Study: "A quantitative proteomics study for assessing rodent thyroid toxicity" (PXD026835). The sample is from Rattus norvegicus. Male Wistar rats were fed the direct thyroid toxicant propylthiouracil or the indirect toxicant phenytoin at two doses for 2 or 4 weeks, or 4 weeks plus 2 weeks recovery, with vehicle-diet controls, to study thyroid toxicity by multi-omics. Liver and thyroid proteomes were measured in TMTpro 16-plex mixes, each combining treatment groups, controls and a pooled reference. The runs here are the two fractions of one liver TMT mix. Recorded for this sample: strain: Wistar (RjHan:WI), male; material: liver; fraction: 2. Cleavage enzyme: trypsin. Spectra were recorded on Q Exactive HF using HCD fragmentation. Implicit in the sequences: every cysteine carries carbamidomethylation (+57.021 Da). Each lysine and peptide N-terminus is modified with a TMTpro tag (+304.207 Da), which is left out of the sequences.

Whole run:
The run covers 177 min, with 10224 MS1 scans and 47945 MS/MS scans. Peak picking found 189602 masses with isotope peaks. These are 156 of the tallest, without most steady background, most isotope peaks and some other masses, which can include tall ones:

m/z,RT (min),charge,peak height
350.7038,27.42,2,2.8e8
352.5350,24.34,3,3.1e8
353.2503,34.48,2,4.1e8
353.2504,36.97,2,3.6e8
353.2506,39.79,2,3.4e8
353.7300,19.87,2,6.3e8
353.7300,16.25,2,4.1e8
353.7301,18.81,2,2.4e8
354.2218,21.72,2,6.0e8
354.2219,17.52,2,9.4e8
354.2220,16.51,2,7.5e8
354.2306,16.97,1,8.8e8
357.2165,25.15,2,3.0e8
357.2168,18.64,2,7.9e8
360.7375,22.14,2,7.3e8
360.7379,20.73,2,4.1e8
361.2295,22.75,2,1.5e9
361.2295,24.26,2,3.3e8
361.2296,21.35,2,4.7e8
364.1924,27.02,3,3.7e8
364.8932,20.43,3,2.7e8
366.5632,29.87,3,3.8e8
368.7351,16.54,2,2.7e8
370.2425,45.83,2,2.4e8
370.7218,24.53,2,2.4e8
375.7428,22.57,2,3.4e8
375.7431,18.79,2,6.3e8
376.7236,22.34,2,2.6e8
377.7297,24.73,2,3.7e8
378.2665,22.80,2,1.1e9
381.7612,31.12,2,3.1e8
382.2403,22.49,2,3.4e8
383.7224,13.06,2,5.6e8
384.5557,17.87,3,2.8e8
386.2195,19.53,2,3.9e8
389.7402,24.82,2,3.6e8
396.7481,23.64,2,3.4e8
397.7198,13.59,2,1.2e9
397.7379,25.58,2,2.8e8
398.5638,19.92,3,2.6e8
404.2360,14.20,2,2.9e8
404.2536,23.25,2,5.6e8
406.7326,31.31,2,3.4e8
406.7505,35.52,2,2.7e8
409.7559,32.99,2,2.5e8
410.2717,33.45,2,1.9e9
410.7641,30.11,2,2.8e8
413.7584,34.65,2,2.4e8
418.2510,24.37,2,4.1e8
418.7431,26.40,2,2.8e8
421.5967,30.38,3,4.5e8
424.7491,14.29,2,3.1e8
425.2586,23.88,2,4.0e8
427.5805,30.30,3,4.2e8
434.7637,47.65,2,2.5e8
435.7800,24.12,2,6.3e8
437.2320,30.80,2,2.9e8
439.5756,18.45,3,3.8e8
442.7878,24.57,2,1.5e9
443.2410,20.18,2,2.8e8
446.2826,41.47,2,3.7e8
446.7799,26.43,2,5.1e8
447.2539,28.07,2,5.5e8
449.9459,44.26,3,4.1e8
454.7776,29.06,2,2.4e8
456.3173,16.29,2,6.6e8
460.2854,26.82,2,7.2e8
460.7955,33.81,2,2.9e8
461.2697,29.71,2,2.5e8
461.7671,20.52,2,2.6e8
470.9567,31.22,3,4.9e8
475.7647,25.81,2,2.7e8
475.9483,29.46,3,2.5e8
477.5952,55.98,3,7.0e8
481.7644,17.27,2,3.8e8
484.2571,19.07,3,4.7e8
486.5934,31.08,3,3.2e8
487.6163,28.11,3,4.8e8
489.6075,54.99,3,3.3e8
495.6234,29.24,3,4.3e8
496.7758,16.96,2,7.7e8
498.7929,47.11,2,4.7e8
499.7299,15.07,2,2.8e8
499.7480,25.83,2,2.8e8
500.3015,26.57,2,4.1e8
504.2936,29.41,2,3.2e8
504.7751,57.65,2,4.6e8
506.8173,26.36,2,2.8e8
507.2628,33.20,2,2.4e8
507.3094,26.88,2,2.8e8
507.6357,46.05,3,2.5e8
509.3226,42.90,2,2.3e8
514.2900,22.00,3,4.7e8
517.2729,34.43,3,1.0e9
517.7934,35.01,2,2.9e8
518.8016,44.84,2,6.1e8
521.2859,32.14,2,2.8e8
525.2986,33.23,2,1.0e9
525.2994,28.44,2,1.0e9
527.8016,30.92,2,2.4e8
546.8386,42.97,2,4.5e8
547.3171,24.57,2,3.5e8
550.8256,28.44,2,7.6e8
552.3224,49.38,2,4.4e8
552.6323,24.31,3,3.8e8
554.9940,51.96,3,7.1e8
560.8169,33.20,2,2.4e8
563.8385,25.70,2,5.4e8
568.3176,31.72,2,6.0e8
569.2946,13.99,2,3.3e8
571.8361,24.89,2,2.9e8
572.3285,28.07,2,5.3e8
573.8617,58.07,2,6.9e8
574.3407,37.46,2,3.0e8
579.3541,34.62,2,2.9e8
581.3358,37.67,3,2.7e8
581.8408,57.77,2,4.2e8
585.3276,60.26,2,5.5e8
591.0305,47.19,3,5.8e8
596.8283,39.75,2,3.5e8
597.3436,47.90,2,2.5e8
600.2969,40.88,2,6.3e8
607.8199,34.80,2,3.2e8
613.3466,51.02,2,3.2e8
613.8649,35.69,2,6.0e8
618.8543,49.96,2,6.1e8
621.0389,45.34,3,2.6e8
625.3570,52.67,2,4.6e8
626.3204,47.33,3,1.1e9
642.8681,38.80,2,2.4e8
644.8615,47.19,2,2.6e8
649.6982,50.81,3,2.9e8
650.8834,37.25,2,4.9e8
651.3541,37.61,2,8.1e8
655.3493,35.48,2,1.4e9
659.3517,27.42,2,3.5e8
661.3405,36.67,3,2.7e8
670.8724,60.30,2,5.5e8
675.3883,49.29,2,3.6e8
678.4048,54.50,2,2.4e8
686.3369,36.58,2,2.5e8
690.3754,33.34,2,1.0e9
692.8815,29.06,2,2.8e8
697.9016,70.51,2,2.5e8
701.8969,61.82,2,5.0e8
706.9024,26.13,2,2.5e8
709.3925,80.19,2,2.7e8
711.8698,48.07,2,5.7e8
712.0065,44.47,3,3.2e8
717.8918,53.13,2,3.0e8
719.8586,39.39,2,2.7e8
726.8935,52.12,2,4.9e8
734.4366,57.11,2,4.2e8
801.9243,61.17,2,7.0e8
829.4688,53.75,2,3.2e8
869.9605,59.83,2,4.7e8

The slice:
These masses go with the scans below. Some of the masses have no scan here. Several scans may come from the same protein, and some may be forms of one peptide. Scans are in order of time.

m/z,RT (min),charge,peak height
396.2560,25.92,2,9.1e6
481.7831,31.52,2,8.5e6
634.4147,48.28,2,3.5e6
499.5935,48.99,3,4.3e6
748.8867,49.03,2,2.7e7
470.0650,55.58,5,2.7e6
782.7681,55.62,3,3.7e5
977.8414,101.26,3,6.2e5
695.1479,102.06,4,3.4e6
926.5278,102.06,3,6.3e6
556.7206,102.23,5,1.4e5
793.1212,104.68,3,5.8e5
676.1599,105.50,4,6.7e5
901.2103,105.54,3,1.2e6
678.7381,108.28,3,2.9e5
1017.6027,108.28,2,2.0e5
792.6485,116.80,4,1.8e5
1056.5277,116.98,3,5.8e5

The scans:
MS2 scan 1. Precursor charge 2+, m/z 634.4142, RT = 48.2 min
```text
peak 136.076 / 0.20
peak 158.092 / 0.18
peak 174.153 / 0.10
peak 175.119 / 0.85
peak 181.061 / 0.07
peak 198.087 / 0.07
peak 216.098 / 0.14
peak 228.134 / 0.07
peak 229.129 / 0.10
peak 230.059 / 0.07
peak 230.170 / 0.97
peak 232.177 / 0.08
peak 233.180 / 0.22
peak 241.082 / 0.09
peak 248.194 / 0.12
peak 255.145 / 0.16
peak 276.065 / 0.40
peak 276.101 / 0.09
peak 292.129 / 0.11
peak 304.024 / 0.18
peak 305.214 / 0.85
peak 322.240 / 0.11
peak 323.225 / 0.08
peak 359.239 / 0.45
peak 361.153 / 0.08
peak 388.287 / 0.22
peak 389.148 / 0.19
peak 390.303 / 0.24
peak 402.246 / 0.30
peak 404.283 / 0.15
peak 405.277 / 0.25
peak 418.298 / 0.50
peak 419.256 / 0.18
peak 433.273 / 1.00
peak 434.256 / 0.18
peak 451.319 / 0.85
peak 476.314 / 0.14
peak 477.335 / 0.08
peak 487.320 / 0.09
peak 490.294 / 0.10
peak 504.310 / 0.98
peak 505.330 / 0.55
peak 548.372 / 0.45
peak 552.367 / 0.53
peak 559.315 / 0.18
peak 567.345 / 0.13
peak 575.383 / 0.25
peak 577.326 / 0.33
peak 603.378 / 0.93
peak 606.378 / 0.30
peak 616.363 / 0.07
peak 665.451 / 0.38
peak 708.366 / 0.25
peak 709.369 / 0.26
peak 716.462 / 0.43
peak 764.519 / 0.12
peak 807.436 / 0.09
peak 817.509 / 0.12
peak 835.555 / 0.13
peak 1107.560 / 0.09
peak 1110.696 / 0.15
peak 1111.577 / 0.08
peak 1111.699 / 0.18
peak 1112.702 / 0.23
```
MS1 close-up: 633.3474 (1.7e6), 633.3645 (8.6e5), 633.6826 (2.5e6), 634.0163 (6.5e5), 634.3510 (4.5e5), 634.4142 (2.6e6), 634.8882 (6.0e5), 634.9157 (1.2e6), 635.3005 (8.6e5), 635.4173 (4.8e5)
Proposed peptide: AGAVLTK [speculative]; or AGVALTK [speculative]
These differ by one swap of neighbours.
Assigned peaks (first sequence): b2 at 433.27, b3 at 504.31, b4 at 603.38, tag ion at 305.21, y1 at 451.32, y2 at 552.37, b5 at 716.46, y3 at 665.45, a2 at 405.28, a4 at 575.38, a3 at 476.31, y5 at 835.56, b6 at 817.51, y4 at 764.52, int. GAV at 228.13

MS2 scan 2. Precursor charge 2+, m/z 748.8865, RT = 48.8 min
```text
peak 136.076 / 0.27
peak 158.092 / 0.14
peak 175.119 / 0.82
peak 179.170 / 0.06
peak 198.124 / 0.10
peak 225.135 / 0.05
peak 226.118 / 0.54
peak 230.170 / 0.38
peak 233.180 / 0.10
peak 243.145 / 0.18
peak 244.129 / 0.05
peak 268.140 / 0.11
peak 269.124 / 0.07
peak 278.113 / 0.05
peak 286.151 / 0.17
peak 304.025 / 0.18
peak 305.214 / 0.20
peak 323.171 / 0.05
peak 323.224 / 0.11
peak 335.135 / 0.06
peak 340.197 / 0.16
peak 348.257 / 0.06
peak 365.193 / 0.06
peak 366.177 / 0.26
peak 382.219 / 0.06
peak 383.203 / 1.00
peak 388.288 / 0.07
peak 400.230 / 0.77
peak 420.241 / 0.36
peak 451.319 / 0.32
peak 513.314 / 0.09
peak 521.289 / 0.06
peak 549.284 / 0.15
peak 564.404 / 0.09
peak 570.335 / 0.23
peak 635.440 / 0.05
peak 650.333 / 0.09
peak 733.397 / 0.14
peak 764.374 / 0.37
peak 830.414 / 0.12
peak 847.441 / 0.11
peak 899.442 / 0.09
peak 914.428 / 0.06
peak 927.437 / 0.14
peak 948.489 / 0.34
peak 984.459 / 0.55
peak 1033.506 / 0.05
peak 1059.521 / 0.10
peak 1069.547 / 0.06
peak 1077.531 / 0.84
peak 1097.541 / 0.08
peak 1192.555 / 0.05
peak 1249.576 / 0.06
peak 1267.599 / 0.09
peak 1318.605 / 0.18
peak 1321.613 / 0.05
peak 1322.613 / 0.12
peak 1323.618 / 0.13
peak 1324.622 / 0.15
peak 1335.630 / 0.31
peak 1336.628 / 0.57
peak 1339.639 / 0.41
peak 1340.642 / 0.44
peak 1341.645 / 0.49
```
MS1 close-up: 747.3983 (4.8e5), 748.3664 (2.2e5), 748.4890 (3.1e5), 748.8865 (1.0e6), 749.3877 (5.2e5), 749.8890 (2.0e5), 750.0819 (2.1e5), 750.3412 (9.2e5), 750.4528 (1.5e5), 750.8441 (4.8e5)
Proposed peptide: DETNYGIPQR [firm]
Protein: Small ribosomal subunit protein RACK1 (Rack1, P63245)
Assigned peaks: y3-NH3 at 383.20, y9 at 1077.53, y1 at 175.12, y3 at 400.23, b6 at 984.46, int. PQ at 226.12, b4 at 764.37, b1 at 420.24, y8 at 948.49, Y immonium at 136.08, y5 at 570.34, tag ion at 305.21, y2-NH3 at 286.15, b2 at 549.28, y6 at 733.40, b5 at 927.44, y1-NH3 at 158.09, y7-NH3 at 830.41, y7 at 847.44, int. PQ-CO at 198.12, y9-H2O at 1059.52, y4 at 513.31, a5 at 899.44, b3 at 650.33, b7 at 1097.54, a7 at 1069.55, a2 at 521.29, y3-H2O at 382.22, int. NYG at 335.14, int. NY at 278.11

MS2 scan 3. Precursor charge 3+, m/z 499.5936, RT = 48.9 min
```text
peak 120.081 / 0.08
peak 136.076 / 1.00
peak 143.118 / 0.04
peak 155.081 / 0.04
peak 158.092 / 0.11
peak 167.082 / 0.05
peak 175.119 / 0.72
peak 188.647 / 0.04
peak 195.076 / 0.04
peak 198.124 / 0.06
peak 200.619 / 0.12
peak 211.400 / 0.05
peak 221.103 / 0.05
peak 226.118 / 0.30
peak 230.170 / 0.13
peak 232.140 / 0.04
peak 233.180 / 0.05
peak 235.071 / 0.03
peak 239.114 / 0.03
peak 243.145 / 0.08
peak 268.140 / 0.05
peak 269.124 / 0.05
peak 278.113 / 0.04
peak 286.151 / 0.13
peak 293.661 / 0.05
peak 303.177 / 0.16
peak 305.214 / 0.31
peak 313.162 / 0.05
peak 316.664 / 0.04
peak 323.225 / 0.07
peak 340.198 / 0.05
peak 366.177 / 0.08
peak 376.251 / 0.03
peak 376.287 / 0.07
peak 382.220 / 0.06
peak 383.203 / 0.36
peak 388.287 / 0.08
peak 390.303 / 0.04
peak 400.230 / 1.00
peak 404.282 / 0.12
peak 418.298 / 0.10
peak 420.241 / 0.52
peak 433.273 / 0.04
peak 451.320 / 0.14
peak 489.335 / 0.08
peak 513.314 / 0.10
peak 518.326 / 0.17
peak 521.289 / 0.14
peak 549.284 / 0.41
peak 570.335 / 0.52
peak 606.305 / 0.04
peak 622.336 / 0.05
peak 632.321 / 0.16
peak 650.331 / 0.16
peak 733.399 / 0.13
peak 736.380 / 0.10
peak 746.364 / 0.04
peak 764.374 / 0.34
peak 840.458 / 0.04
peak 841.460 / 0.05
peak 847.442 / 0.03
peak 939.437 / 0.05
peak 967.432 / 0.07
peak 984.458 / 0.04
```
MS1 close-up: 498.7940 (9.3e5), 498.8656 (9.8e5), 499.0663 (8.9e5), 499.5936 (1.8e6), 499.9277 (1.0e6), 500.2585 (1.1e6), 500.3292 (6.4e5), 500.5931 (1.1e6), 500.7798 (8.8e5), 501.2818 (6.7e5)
The same neutral mass as scan 2, in a different charge state and at about the same time. The peaks in common include scan 2's b4, b6, y1, y3, y4, y5, y6 and y7.
Proposed peptide: DETNYGIPQR [firm]
Protein: Small ribosomal subunit protein RACK1 (Rack1, P63245)
Assigned peaks: Y immonium at 136.08, y3 at 400.23, y1 at 175.12, y5 at 570.34, b1 at 420.24, b2 at 549.28, y3-NH3 at 383.20, b4 at 764.37, tag ion at 305.21, int. PQ at 226.12, b3-H2O at 632.32, b3 at 650.33, y2 at 303.18, a2 at 521.29, y6 at 733.40, y2-NH3 at 286.15, y3²⁺ at 200.62, y1-NH3 at 158.09, a4 at 736.38, y4 at 513.31, b6-NH3 at 967.43, int. PQ-CO at 198.12, y3-H2O at 382.22, a3 at 622.34, b4-H2O at 746.36, int. NY at 278.11, b6 at 984.46, y7 at 847.44

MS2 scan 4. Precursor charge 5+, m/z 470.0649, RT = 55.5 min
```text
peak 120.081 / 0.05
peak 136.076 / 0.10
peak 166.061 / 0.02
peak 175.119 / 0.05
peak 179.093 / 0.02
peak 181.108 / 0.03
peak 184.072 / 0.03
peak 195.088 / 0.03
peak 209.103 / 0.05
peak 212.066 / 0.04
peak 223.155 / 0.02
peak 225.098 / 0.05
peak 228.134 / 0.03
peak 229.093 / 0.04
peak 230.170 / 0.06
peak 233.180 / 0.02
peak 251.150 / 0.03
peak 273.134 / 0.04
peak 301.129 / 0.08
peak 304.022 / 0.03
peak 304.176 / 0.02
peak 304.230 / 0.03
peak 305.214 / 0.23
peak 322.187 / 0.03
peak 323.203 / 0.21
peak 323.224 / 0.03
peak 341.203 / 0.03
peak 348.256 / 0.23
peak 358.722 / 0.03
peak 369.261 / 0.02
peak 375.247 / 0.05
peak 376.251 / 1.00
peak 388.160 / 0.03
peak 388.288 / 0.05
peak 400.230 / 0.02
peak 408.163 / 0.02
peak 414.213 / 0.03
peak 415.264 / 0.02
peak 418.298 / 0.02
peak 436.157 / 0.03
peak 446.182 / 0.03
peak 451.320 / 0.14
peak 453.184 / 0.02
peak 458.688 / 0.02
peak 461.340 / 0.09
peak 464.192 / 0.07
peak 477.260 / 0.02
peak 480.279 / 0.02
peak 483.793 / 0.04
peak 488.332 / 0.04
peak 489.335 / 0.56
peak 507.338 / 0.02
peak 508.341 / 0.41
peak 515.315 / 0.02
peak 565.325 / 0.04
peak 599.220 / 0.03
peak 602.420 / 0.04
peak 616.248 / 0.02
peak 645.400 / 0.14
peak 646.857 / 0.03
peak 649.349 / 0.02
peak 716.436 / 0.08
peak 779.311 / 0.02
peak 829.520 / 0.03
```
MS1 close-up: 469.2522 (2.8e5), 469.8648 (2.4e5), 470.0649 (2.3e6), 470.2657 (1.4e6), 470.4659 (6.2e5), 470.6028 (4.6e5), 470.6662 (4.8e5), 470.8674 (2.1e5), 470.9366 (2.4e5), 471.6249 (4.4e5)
Proposed peptide: ALLNNSHYYHLAHGK [firm]
Protein: Dihydrolipoyl dehydrogenase, mitochondrial (Dld, Q6P6R2)
Assigned peaks: b1 at 376.25, b2 at 489.34, y2 at 508.34, tag ion at 305.21, a1 at 348.26, y3²⁺ at 323.20, y1 at 451.32, y3 at 645.40, Y immonium at 136.08, a2 at 461.34, int. HY at 301.13, y4 at 716.44, int. HYY at 464.19, int. SH at 225.10, int. AH at 209.10, b3 at 602.42, y7²⁺ at 565.33, int. HY-CO at 273.13, int. NN at 229.09, y6²⁺ at 483.79, int. HL at 251.15, int. AH-CO at 181.11, y4²⁺ at 358.72, int. YHL at 414.21, y8²⁺ at 646.86, y5 at 829.52, int. LN at 228.13, int. HLA at 322.19, int. SHY at 388.16, int. HG at 195.09, int. NNSH at 453.18, y9³⁺ at 477.26, y5²⁺ at 415.26, int. HL-CO at 223.16

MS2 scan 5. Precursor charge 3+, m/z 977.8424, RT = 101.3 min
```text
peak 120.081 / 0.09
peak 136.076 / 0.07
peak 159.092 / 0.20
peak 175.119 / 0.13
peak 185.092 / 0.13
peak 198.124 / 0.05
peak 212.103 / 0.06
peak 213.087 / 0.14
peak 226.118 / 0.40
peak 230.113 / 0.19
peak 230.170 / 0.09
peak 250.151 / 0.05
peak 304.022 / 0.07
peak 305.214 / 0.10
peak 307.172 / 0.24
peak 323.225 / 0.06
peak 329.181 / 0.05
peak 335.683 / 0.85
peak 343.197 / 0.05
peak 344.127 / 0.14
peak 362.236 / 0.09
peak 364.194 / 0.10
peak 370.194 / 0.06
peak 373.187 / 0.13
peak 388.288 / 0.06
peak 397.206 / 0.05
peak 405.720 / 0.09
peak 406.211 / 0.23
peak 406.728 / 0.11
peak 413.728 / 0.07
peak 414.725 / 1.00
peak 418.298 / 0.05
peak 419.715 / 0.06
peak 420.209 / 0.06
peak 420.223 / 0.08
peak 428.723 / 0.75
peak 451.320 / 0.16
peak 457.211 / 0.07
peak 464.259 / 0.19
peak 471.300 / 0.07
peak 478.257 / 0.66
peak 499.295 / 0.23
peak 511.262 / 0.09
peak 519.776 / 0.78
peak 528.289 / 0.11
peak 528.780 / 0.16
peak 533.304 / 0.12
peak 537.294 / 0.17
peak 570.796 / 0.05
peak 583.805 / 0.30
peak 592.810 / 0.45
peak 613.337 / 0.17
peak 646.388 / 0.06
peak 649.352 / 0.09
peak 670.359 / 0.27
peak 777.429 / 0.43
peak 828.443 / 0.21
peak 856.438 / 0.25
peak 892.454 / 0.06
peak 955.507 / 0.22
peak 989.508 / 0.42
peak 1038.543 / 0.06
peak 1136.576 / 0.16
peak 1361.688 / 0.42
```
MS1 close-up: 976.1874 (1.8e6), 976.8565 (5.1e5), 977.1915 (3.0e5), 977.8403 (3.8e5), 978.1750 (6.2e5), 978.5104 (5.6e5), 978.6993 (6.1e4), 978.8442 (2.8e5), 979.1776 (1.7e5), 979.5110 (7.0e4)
Proposed peptide: GHNGWVTQIATTPQFPDMILSASR [firm]
Protein: Small ribosomal subunit protein RACK1 (Rack1, P63245)
Assigned peaks: b4²⁺ at 335.68, b7-H2O²⁺ at 519.78, b5²⁺ at 428.72, b6²⁺ at 478.26, b8²⁺ at 592.81, y7 at 777.43, y12 at 1361.69, y9 at 989.51, int. PQ at 226.12, b8-H2O²⁺ at 583.81, b4 at 670.36, b5 at 856.44, b3²⁺ at 307.17, b2 at 499.30, b6 at 955.51, a5 at 828.44, W immonium at 159.09, int. TQ at 230.11, b3 at 613.34, b7²⁺ at 528.78, y10 at 1136.58, int. PD at 213.09, int. PDM at 344.13, int. PD-CO at 185.09, int. PQF at 373.19, y1 at 175.12, y5 at 533.30, tag ion at 305.21, b1 at 362.24, F immonium at 120.08, b9²⁺ at 649.35, y4 at 420.22, a2 at 471.30, int. PDMI at 457.21, b5-NH3²⁺ at 420.21, y6 at 646.39, y8 at 892.45, b5-H2O²⁺ at 419.72, int. TQ-H2O at 212.10, y19²⁺ at 1038.54, b2²⁺ at 250.15, int. PQ-CO at 198.12, int. TQI at 343.20, int. VTQ at 329.18

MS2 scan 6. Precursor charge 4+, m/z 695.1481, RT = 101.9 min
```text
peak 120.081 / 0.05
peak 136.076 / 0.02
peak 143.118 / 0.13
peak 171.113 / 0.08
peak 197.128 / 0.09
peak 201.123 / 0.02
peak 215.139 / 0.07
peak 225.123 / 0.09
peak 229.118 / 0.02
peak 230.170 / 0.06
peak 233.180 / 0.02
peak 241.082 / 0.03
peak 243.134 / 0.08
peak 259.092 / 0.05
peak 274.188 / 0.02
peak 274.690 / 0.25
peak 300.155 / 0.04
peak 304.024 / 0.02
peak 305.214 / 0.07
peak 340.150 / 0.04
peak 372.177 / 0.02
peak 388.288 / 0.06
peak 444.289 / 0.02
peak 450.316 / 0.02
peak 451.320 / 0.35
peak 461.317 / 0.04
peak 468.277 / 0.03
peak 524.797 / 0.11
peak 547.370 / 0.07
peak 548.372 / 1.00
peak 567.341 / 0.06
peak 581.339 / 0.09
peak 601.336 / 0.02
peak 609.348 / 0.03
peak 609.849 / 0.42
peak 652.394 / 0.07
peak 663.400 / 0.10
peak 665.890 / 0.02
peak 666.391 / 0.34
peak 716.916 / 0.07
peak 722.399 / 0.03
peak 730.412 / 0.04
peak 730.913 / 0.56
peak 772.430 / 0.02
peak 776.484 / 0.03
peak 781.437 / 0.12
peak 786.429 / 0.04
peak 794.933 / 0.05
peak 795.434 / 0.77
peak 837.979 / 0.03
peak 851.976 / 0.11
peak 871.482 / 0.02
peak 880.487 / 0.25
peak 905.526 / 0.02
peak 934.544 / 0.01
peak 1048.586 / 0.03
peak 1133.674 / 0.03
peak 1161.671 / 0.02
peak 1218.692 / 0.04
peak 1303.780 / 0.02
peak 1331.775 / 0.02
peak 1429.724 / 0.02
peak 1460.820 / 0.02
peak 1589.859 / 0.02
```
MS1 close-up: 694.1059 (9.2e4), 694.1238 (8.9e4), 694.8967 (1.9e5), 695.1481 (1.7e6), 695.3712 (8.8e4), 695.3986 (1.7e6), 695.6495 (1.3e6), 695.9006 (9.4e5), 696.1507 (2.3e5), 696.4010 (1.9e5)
Proposed peptide: RPFTQNLGLEELGIELDPK [firm]
Protein: Dihydrolipoyl dehydrogenase, mitochondrial (Dld, Q6P6R2)
Assigned peaks: y2 at 548.37, b11²⁺ at 795.43, b10²⁺ at 730.91, b8²⁺ at 609.85, y1 at 451.32, b9²⁺ at 666.39, b13²⁺ at 880.49, y2²⁺ at 274.69, int. LG-CO at 143.12, b6²⁺ at 524.80, b12²⁺ at 851.98, y3 at 663.40, int. LE-H2O at 225.12, b7²⁺ at 581.34, int. LE at 243.13, int. LG at 171.11, int. LE-CO at 215.14, tag ion at 305.21, int. EE at 259.09, F immonium at 120.08, b8 at 1218.69, b11-H2O²⁺ at 786.43, int. GLE at 300.16, b1 at 461.32, int. EE-H2O at 241.08, a7 at 1133.67, b6 at 1048.59, y4 at 776.48, b10-NH3²⁺ at 722.40, b13-H2O²⁺ at 871.48, b9 at 1331.78, a9 at 1303.78, b8-NH3²⁺ at 601.34, int. LEE at 372.18, b7 at 1161.67, int. LD-CO at 201.12, y5 at 905.53, b11 at 1589.86, b10 at 1460.82, int. LD at 229.12, b5 at 934.54

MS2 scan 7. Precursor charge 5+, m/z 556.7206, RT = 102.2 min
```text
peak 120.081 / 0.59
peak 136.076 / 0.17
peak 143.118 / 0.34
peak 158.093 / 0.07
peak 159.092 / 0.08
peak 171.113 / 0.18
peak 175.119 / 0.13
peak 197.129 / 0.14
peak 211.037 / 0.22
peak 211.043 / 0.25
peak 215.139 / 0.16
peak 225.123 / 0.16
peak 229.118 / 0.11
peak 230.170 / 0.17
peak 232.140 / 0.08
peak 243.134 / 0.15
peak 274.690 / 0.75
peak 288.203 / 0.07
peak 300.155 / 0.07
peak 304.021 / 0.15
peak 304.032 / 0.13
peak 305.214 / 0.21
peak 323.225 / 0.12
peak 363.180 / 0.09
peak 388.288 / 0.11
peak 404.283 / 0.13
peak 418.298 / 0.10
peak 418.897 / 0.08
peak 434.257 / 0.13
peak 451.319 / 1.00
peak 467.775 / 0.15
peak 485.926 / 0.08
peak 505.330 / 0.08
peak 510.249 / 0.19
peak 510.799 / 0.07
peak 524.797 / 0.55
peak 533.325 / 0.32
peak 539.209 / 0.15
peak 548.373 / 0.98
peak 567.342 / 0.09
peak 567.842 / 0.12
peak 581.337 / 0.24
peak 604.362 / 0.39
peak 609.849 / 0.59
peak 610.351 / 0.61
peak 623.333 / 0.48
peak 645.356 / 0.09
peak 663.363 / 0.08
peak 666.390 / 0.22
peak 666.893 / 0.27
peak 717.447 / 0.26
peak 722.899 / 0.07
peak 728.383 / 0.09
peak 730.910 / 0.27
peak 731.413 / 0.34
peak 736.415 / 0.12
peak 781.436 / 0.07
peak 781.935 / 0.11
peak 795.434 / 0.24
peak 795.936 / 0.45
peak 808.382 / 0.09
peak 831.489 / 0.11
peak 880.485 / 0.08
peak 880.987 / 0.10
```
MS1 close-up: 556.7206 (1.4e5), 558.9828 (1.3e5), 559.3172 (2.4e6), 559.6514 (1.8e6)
Proposed peptide: RPFTQNLGLEELGIELDPK as its M+2 isotope [firm]
Protein: Dihydrolipoyl dehydrogenase, mitochondrial (Dld, Q6P6R2)
Assigned peaks: y1 at 451.32, y2 at 548.37, y2²⁺ at 274.69, b8²⁺ 13C at 610.35, F immonium at 120.08, b8²⁺ at 609.85, b6²⁺ at 524.80, b11²⁺ 13C at 795.94, b10²⁺ 13C at 731.41, b10²⁺ at 730.91, b9²⁺ 13C at 666.89, b11²⁺ at 795.43, b7²⁺ at 581.34, b9²⁺ at 666.39, tag ion at 305.21, b5²⁺ at 467.78, b13²⁺ 13C at 880.99, b13²⁺ at 880.49, int. GLE at 300.16

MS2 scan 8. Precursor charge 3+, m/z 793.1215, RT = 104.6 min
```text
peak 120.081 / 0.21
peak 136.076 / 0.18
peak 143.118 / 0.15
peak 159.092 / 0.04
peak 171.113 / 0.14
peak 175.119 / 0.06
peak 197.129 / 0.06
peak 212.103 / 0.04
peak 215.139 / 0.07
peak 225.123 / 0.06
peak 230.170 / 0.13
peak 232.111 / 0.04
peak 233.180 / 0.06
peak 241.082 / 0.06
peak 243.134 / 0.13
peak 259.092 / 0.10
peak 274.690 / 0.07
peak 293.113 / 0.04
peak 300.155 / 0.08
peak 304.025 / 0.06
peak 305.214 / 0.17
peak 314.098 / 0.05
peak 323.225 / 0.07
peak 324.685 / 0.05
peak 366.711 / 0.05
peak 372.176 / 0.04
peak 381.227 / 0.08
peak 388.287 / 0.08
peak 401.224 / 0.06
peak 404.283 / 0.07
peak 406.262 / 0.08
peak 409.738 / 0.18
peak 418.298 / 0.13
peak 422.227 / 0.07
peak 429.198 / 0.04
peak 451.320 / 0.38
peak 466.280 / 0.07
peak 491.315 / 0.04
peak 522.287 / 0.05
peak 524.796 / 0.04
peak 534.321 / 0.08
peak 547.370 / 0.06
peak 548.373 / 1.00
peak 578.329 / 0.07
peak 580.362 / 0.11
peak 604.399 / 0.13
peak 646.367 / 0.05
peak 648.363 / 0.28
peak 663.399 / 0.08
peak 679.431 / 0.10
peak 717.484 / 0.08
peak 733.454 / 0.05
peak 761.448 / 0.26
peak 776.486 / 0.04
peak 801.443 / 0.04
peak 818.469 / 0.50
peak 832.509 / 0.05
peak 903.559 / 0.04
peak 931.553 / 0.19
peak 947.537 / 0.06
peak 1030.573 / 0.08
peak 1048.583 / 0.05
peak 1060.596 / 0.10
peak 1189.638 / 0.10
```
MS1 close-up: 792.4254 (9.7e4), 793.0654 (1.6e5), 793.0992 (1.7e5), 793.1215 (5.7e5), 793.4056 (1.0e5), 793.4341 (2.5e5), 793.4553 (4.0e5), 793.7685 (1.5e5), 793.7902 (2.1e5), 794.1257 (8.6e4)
Compared with scan 6, this peptide measures about 400.22 Da lighter. The peaks in common include scan 6's y1, y2, y2²⁺, y3 and y4. Moved by the same mass: that scan's b5 to 534.32 (b2 here), b6 to 648.36 (b3 here), b7 to 761.45 (b4 here), b8 to 818.47 (b5 here), b9 to 931.55 (b6 here).
Proposed peptide: TQNLGLEELGIELDPK [firm]
Protein: Dihydrolipoyl dehydrogenase, mitochondrial (Dld, Q6P6R2)
Assigned peaks: y2 at 548.37, b5 at 818.47, y1 at 451.32, b3 at 648.36, b4 at 761.45, b6 at 931.55, tag ion at 305.21, int. LG-CO at 143.12, int. LG at 171.11, int. LE at 243.13, b8 at 1189.64, int. EE at 259.09, b7 at 1060.60, b1 at 406.26, y3 at 663.40, int. GLE at 300.16, b2 at 534.32, int. LE-CO at 215.14, y2²⁺ at 274.69, int. LE-H2O at 225.12, int. EE-H2O at 241.08, y3-NH3 at 646.37, a4 at 733.45, a6 at 903.56, b5-NH3 at 801.44, int. GLEE at 429.20, int. LEE at 372.18, y4 at 776.49

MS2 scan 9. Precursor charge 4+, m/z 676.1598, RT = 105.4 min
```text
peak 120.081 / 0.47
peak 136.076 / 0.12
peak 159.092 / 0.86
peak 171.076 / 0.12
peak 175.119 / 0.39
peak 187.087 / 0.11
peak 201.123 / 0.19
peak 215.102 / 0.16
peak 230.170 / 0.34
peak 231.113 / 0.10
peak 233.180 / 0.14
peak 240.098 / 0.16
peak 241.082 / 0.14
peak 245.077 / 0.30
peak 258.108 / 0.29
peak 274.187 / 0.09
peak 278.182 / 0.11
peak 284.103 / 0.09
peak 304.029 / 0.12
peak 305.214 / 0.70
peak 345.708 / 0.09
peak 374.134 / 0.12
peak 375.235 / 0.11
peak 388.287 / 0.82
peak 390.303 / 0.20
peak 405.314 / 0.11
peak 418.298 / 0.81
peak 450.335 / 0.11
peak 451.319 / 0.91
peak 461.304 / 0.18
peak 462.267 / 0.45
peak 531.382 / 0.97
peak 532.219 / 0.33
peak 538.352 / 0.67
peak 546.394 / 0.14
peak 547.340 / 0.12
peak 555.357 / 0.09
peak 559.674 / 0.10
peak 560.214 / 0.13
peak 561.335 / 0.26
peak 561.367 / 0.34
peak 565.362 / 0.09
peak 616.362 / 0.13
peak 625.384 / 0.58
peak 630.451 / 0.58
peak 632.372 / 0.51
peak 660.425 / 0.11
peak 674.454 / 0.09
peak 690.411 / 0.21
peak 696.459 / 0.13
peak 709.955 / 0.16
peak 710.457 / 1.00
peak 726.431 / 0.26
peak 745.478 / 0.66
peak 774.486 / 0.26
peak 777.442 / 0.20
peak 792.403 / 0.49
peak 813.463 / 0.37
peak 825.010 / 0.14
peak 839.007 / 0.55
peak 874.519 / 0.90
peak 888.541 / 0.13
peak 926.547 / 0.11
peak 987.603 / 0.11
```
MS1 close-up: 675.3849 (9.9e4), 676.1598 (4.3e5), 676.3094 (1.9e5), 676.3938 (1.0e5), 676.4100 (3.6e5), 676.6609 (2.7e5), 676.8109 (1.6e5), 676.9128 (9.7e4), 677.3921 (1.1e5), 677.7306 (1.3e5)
Proposed peptide: IIVDELKQEVISTSSK [firm]
Protein: Small ribosomal subunit protein RACK1 (Rack1, P63245)
Assigned peaks: b7²⁺ at 710.46, b2 at 531.38, y1 at 451.32, b5 at 874.52, b1 at 418.30, tag ion at 305.21, y2 at 538.35, b4 at 745.48, y3 at 625.38, b3 at 630.45, b9²⁺ at 839.01, y5 at 813.46, int. KQ at 561.37, int. DE at 245.08, int. QE at 258.11, b8²⁺ at 774.49, y4 at 726.43, int. KQE at 690.41, a1 at 390.30, int. IS at 201.12, int. QE-H2O at 240.10, int. VD at 215.10, int. LK at 546.39, b10²⁺ at 888.54, b6 at 987.60, y6 at 926.55, int. LKQ at 674.45

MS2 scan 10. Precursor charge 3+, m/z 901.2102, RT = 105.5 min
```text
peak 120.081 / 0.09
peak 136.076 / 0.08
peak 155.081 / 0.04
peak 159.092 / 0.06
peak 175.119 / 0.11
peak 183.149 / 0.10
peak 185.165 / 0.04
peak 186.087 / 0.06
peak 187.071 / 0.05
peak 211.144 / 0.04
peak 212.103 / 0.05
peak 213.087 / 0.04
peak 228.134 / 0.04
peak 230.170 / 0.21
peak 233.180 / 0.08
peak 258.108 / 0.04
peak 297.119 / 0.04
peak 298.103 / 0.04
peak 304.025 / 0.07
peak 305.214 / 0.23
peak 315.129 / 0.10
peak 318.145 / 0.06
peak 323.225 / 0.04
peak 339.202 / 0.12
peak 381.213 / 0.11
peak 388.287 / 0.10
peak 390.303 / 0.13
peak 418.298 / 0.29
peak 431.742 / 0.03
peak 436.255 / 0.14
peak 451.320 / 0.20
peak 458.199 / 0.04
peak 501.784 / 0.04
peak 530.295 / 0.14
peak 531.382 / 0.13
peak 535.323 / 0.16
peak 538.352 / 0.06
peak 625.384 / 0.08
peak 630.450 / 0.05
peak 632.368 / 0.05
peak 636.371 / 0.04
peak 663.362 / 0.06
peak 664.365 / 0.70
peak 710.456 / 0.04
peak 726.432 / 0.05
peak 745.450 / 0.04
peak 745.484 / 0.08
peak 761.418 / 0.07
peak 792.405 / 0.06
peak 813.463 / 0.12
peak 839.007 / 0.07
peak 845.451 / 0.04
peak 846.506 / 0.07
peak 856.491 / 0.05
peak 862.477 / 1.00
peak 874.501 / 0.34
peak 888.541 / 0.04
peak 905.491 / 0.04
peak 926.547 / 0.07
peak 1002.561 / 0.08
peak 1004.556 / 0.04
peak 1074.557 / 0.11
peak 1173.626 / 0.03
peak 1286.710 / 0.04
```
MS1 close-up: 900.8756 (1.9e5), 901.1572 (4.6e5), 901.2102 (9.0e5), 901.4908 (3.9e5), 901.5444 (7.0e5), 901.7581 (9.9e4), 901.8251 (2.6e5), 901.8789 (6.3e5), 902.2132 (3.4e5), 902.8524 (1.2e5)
The same neutral mass as scan 9, at another charge and at about the same time. The peaks in common include that scan's b9²⁺, b10²⁺, y1, y2, y3, y4, y5 and y6.
Proposed peptide: IIVDELKQEVISTSSK [firm]
Protein: Small ribosomal subunit protein RACK1 (Rack1, P63245)
Assigned peaks: b1 at 418.30, tag ion at 305.21, y1 at 451.32, b2 at 531.38, a1 at 390.30, y5 at 813.46, b4 at 745.48, y3 at 625.38, y6 at 926.55, b9²⁺ at 839.01, y2 at 538.35, y4 at 726.43, b3 at 630.45, b10²⁺ at 888.54, b7²⁺ at 710.46

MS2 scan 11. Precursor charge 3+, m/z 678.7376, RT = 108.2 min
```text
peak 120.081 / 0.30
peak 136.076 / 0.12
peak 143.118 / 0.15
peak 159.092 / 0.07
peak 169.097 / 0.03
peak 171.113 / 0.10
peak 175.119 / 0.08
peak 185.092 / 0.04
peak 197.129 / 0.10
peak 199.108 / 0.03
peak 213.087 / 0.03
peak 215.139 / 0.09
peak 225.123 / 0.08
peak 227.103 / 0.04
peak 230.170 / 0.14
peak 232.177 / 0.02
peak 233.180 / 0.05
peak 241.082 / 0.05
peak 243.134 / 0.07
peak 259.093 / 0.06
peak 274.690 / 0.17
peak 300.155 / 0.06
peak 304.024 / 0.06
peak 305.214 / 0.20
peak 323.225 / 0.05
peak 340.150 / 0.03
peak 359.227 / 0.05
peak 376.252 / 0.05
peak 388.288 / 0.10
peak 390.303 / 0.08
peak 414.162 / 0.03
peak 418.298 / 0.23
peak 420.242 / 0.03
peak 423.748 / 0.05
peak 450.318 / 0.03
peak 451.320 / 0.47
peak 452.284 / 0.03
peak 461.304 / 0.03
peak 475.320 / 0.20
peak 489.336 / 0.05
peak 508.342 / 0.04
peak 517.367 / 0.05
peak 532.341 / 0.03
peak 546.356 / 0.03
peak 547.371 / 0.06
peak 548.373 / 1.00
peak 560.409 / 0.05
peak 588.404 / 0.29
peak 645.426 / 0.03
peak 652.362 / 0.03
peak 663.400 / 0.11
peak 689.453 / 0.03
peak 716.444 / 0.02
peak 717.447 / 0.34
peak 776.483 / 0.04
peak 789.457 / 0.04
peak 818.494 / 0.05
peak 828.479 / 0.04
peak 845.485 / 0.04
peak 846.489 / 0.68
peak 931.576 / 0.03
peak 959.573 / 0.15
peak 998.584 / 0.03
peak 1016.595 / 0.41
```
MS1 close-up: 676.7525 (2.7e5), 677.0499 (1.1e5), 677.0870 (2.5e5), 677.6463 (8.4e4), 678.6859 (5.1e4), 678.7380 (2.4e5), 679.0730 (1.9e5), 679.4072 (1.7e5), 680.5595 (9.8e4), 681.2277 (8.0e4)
Against scan 8, this peptide measures about 343.15 Da lighter. The peaks in common include scan 8's y1, y2, y2²⁺, y3 and y4. Shifted by that mass: that scan's b4 to 418.30 (b1 here), b5 to 475.32 (b2 here), b6 to 588.40 (b3 here), b7 to 717.45 (b4 here), b8 to 846.49 (b5 here).
Proposed peptide: LGLEELGIELDPK [firm]
Protein: Dihydrolipoyl dehydrogenase, mitochondrial (Dld, Q6P6R2)
Assigned peaks: y2 at 548.37, b5 at 846.49, y1 at 451.32, b7 at 1016.60, b4 at 717.45, b3 at 588.40, b1 at 418.30, tag ion at 305.21, b2 at 475.32, y2²⁺ at 274.69, int. GL-CO at 143.12, b6 at 959.57, y3 at 663.40, int. GL at 171.11, int. LE-CO at 215.14, int. LE-H2O at 225.12, a1 at 390.30, int. LE at 243.13, int. EE at 259.09, int. GLE at 300.16, a5 at 818.49, a3 at 560.41, int. EE-H2O at 241.08, b5-H2O at 828.48, y4 at 776.48, int. DP-CO at 185.09, b7-H2O at 998.58, int. DP at 213.09, a4 at 689.45, a6 at 931.58

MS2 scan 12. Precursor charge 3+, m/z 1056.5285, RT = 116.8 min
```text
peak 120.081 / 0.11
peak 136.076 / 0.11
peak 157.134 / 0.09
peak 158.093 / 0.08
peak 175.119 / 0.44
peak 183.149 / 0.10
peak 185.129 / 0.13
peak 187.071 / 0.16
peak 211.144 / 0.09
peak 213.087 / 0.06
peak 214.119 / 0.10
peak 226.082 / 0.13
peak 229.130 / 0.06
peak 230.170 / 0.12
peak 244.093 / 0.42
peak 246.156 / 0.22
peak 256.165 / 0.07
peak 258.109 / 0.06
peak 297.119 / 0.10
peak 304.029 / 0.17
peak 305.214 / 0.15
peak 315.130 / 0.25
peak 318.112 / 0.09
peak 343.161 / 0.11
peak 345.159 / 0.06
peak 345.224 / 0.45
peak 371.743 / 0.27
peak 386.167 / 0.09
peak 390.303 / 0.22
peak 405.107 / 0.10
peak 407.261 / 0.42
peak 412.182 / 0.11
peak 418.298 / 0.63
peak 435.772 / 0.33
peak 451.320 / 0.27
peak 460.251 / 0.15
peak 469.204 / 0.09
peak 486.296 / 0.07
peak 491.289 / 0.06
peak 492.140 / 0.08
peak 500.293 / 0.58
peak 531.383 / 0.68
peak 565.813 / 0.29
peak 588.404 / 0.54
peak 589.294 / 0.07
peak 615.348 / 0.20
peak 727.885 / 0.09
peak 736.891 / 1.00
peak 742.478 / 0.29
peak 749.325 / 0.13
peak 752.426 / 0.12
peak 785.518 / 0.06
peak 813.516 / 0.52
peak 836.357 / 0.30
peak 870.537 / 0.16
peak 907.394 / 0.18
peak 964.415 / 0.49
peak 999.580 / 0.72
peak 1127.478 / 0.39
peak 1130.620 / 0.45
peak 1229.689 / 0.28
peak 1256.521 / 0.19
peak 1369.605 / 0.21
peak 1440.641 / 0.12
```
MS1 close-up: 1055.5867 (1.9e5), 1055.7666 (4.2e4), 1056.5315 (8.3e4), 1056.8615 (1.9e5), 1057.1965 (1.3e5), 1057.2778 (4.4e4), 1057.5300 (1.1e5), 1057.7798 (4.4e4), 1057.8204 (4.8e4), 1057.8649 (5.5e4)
Proposed peptide: ILGPGAGEMVNEAALALEYGASCEDVAR [firm]
Protein: Dihydrolipoyl dehydrogenase, mitochondrial (Dld, Q6P6R2)
Assigned peaks: b8 at 999.58, b2 at 531.38, b1 at 418.30, b3 at 588.40, b6 at 813.52, y9 at 964.42, b9 at 1130.62, y3 at 345.22, y1 at 175.12, int. NE at 244.09, y10 at 1127.48, y7 at 836.36, b5 at 742.48, b10 at 1229.69, int. NEA at 315.13, y2 at 246.16, a1 at 390.30, y12 at 1369.61, y11 at 1256.52, y8 at 907.39, int. GE at 187.07, b7 at 870.54, tag ion at 305.21, y4 at 460.25, int. NE-H2O at 226.08, int. AL at 185.13, y6 at 749.33, y13 at 1440.64, int. VNE at 343.16, int. PGAGE at 412.18, Y immonium at 136.08, int. CED at 405.11, int. NEA-H2O at 297.12, int. VN at 214.12, int. AL-CO at 157.13, int. GEM at 318.11, int. NEAA at 386.17, int. SCED at 492.14, y1-NH3 at 158.09, y5 at 589.29, int. AAL at 256.17, int. MVN at 345.16, y2-NH3 at 229.13, int. AGE at 258.11, a6 at 785.52

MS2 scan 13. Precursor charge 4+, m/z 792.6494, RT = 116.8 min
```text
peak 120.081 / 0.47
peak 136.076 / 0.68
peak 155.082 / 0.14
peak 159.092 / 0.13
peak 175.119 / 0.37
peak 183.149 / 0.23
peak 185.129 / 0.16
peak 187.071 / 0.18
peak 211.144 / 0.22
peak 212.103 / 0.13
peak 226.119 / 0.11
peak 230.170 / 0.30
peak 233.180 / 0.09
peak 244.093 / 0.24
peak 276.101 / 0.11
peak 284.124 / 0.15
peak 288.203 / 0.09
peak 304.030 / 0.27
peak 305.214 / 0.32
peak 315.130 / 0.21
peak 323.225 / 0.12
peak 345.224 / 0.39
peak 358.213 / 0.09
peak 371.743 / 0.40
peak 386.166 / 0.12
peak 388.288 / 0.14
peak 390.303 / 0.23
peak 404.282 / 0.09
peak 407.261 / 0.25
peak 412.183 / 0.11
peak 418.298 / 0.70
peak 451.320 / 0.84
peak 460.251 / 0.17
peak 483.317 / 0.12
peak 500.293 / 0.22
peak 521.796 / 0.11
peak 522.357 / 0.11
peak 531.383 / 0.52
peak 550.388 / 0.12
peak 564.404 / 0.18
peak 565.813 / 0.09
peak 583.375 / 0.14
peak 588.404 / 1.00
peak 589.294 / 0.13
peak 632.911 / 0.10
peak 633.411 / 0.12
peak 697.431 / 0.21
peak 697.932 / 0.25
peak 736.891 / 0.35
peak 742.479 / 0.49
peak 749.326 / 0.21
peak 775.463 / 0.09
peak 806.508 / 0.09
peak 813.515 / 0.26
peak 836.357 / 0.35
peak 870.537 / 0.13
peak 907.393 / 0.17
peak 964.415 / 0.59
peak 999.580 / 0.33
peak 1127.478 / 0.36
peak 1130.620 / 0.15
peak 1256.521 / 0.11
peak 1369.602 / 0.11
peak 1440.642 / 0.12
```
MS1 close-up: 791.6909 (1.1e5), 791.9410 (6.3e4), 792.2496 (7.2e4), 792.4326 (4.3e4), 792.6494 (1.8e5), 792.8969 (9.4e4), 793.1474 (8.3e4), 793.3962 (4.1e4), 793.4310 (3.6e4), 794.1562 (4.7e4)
Same neutral mass as scan 12, at another charge and at about the same time. Recurring here: scan 12's y6, y7, y8, y9, y10, y11, y12 and y13.
Proposed peptide: ILGPGAGEMVNEAALALEYGASCEDVAR [firm]
Protein: Dihydrolipoyl dehydrogenase, mitochondrial (Dld, Q6P6R2)
Assigned peaks: b3 at 588.40, b1 at 418.30, Y immonium at 136.08, y9 at 964.42, b2 at 531.38, b5 at 742.48, y3 at 345.22, y1 at 175.12, y10 at 1127.48, y7 at 836.36, b8 at 999.58, tag ion at 305.21, b6 at 813.52, int. NE at 244.09, a1 at 390.30, y6 at 749.33, int. NEA at 315.13, int. GE at 187.07, y4 at 460.25, y8 at 907.39, int. AL at 185.13, b9 at 1130.62, int. GP at 155.08, y5 at 589.29, b7 at 870.54, int. GPG at 212.10, y13 at 1440.64, int. NEAA at 386.17, int. PGAGE at 412.18, int. PGA at 226.12, y11 at 1256.52, y12 at 1369.60

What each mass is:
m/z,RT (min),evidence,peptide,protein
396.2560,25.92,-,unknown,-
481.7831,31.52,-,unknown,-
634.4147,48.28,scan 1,AGAVLTK (only a guess),-
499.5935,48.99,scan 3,DETNYGIPQR,Rack1
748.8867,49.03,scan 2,DETNYGIPQR,Rack1
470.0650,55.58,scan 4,ALLNNSHYYHLAHGK,Dld
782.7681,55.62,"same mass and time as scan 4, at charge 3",ALLNNSHYYHLAHGK,Dld
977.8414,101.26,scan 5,GHNGWVTQIATTPQFPDMILSASR,Rack1
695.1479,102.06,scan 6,RPFTQNLGLEELGIELDPK,Dld
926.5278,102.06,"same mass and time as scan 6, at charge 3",RPFTQNLGLEELGIELDPK,Dld
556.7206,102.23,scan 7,RPFTQNLGLEELGIELDPK as its M+2 isotope,Dld
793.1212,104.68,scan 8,TQNLGLEELGIELDPK,Dld
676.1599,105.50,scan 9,IIVDELKQEVISTSSK,Rack1
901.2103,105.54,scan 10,IIVDELKQEVISTSSK,Rack1
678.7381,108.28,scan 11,LGLEELGIELDPK,Dld
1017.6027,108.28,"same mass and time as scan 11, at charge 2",LGLEELGIELDPK,Dld
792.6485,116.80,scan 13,ILGPGAGEMVNEAALALEYGASCEDVAR,Dld
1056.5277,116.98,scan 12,ILGPGAGEMVNEAALALEYGASCEDVAR,Dld

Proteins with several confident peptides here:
- Scans 2, 3, 5, 9 and 10: 3 peptides of Small ribosomal subunit protein RACK1 (Rack1, P63245). These scans cover residues 13-36, 48-57 and 265-280 of its 317 residues.
- Scans 4, 6, 7, 8, 11, 12 and 13: 5 peptides of Dihydrolipoyl dehydrogenase, mitochondrial (Dld, Q6P6R2). These scans cover residues 90-104, 316-334 and 455-482 of its 509 residues.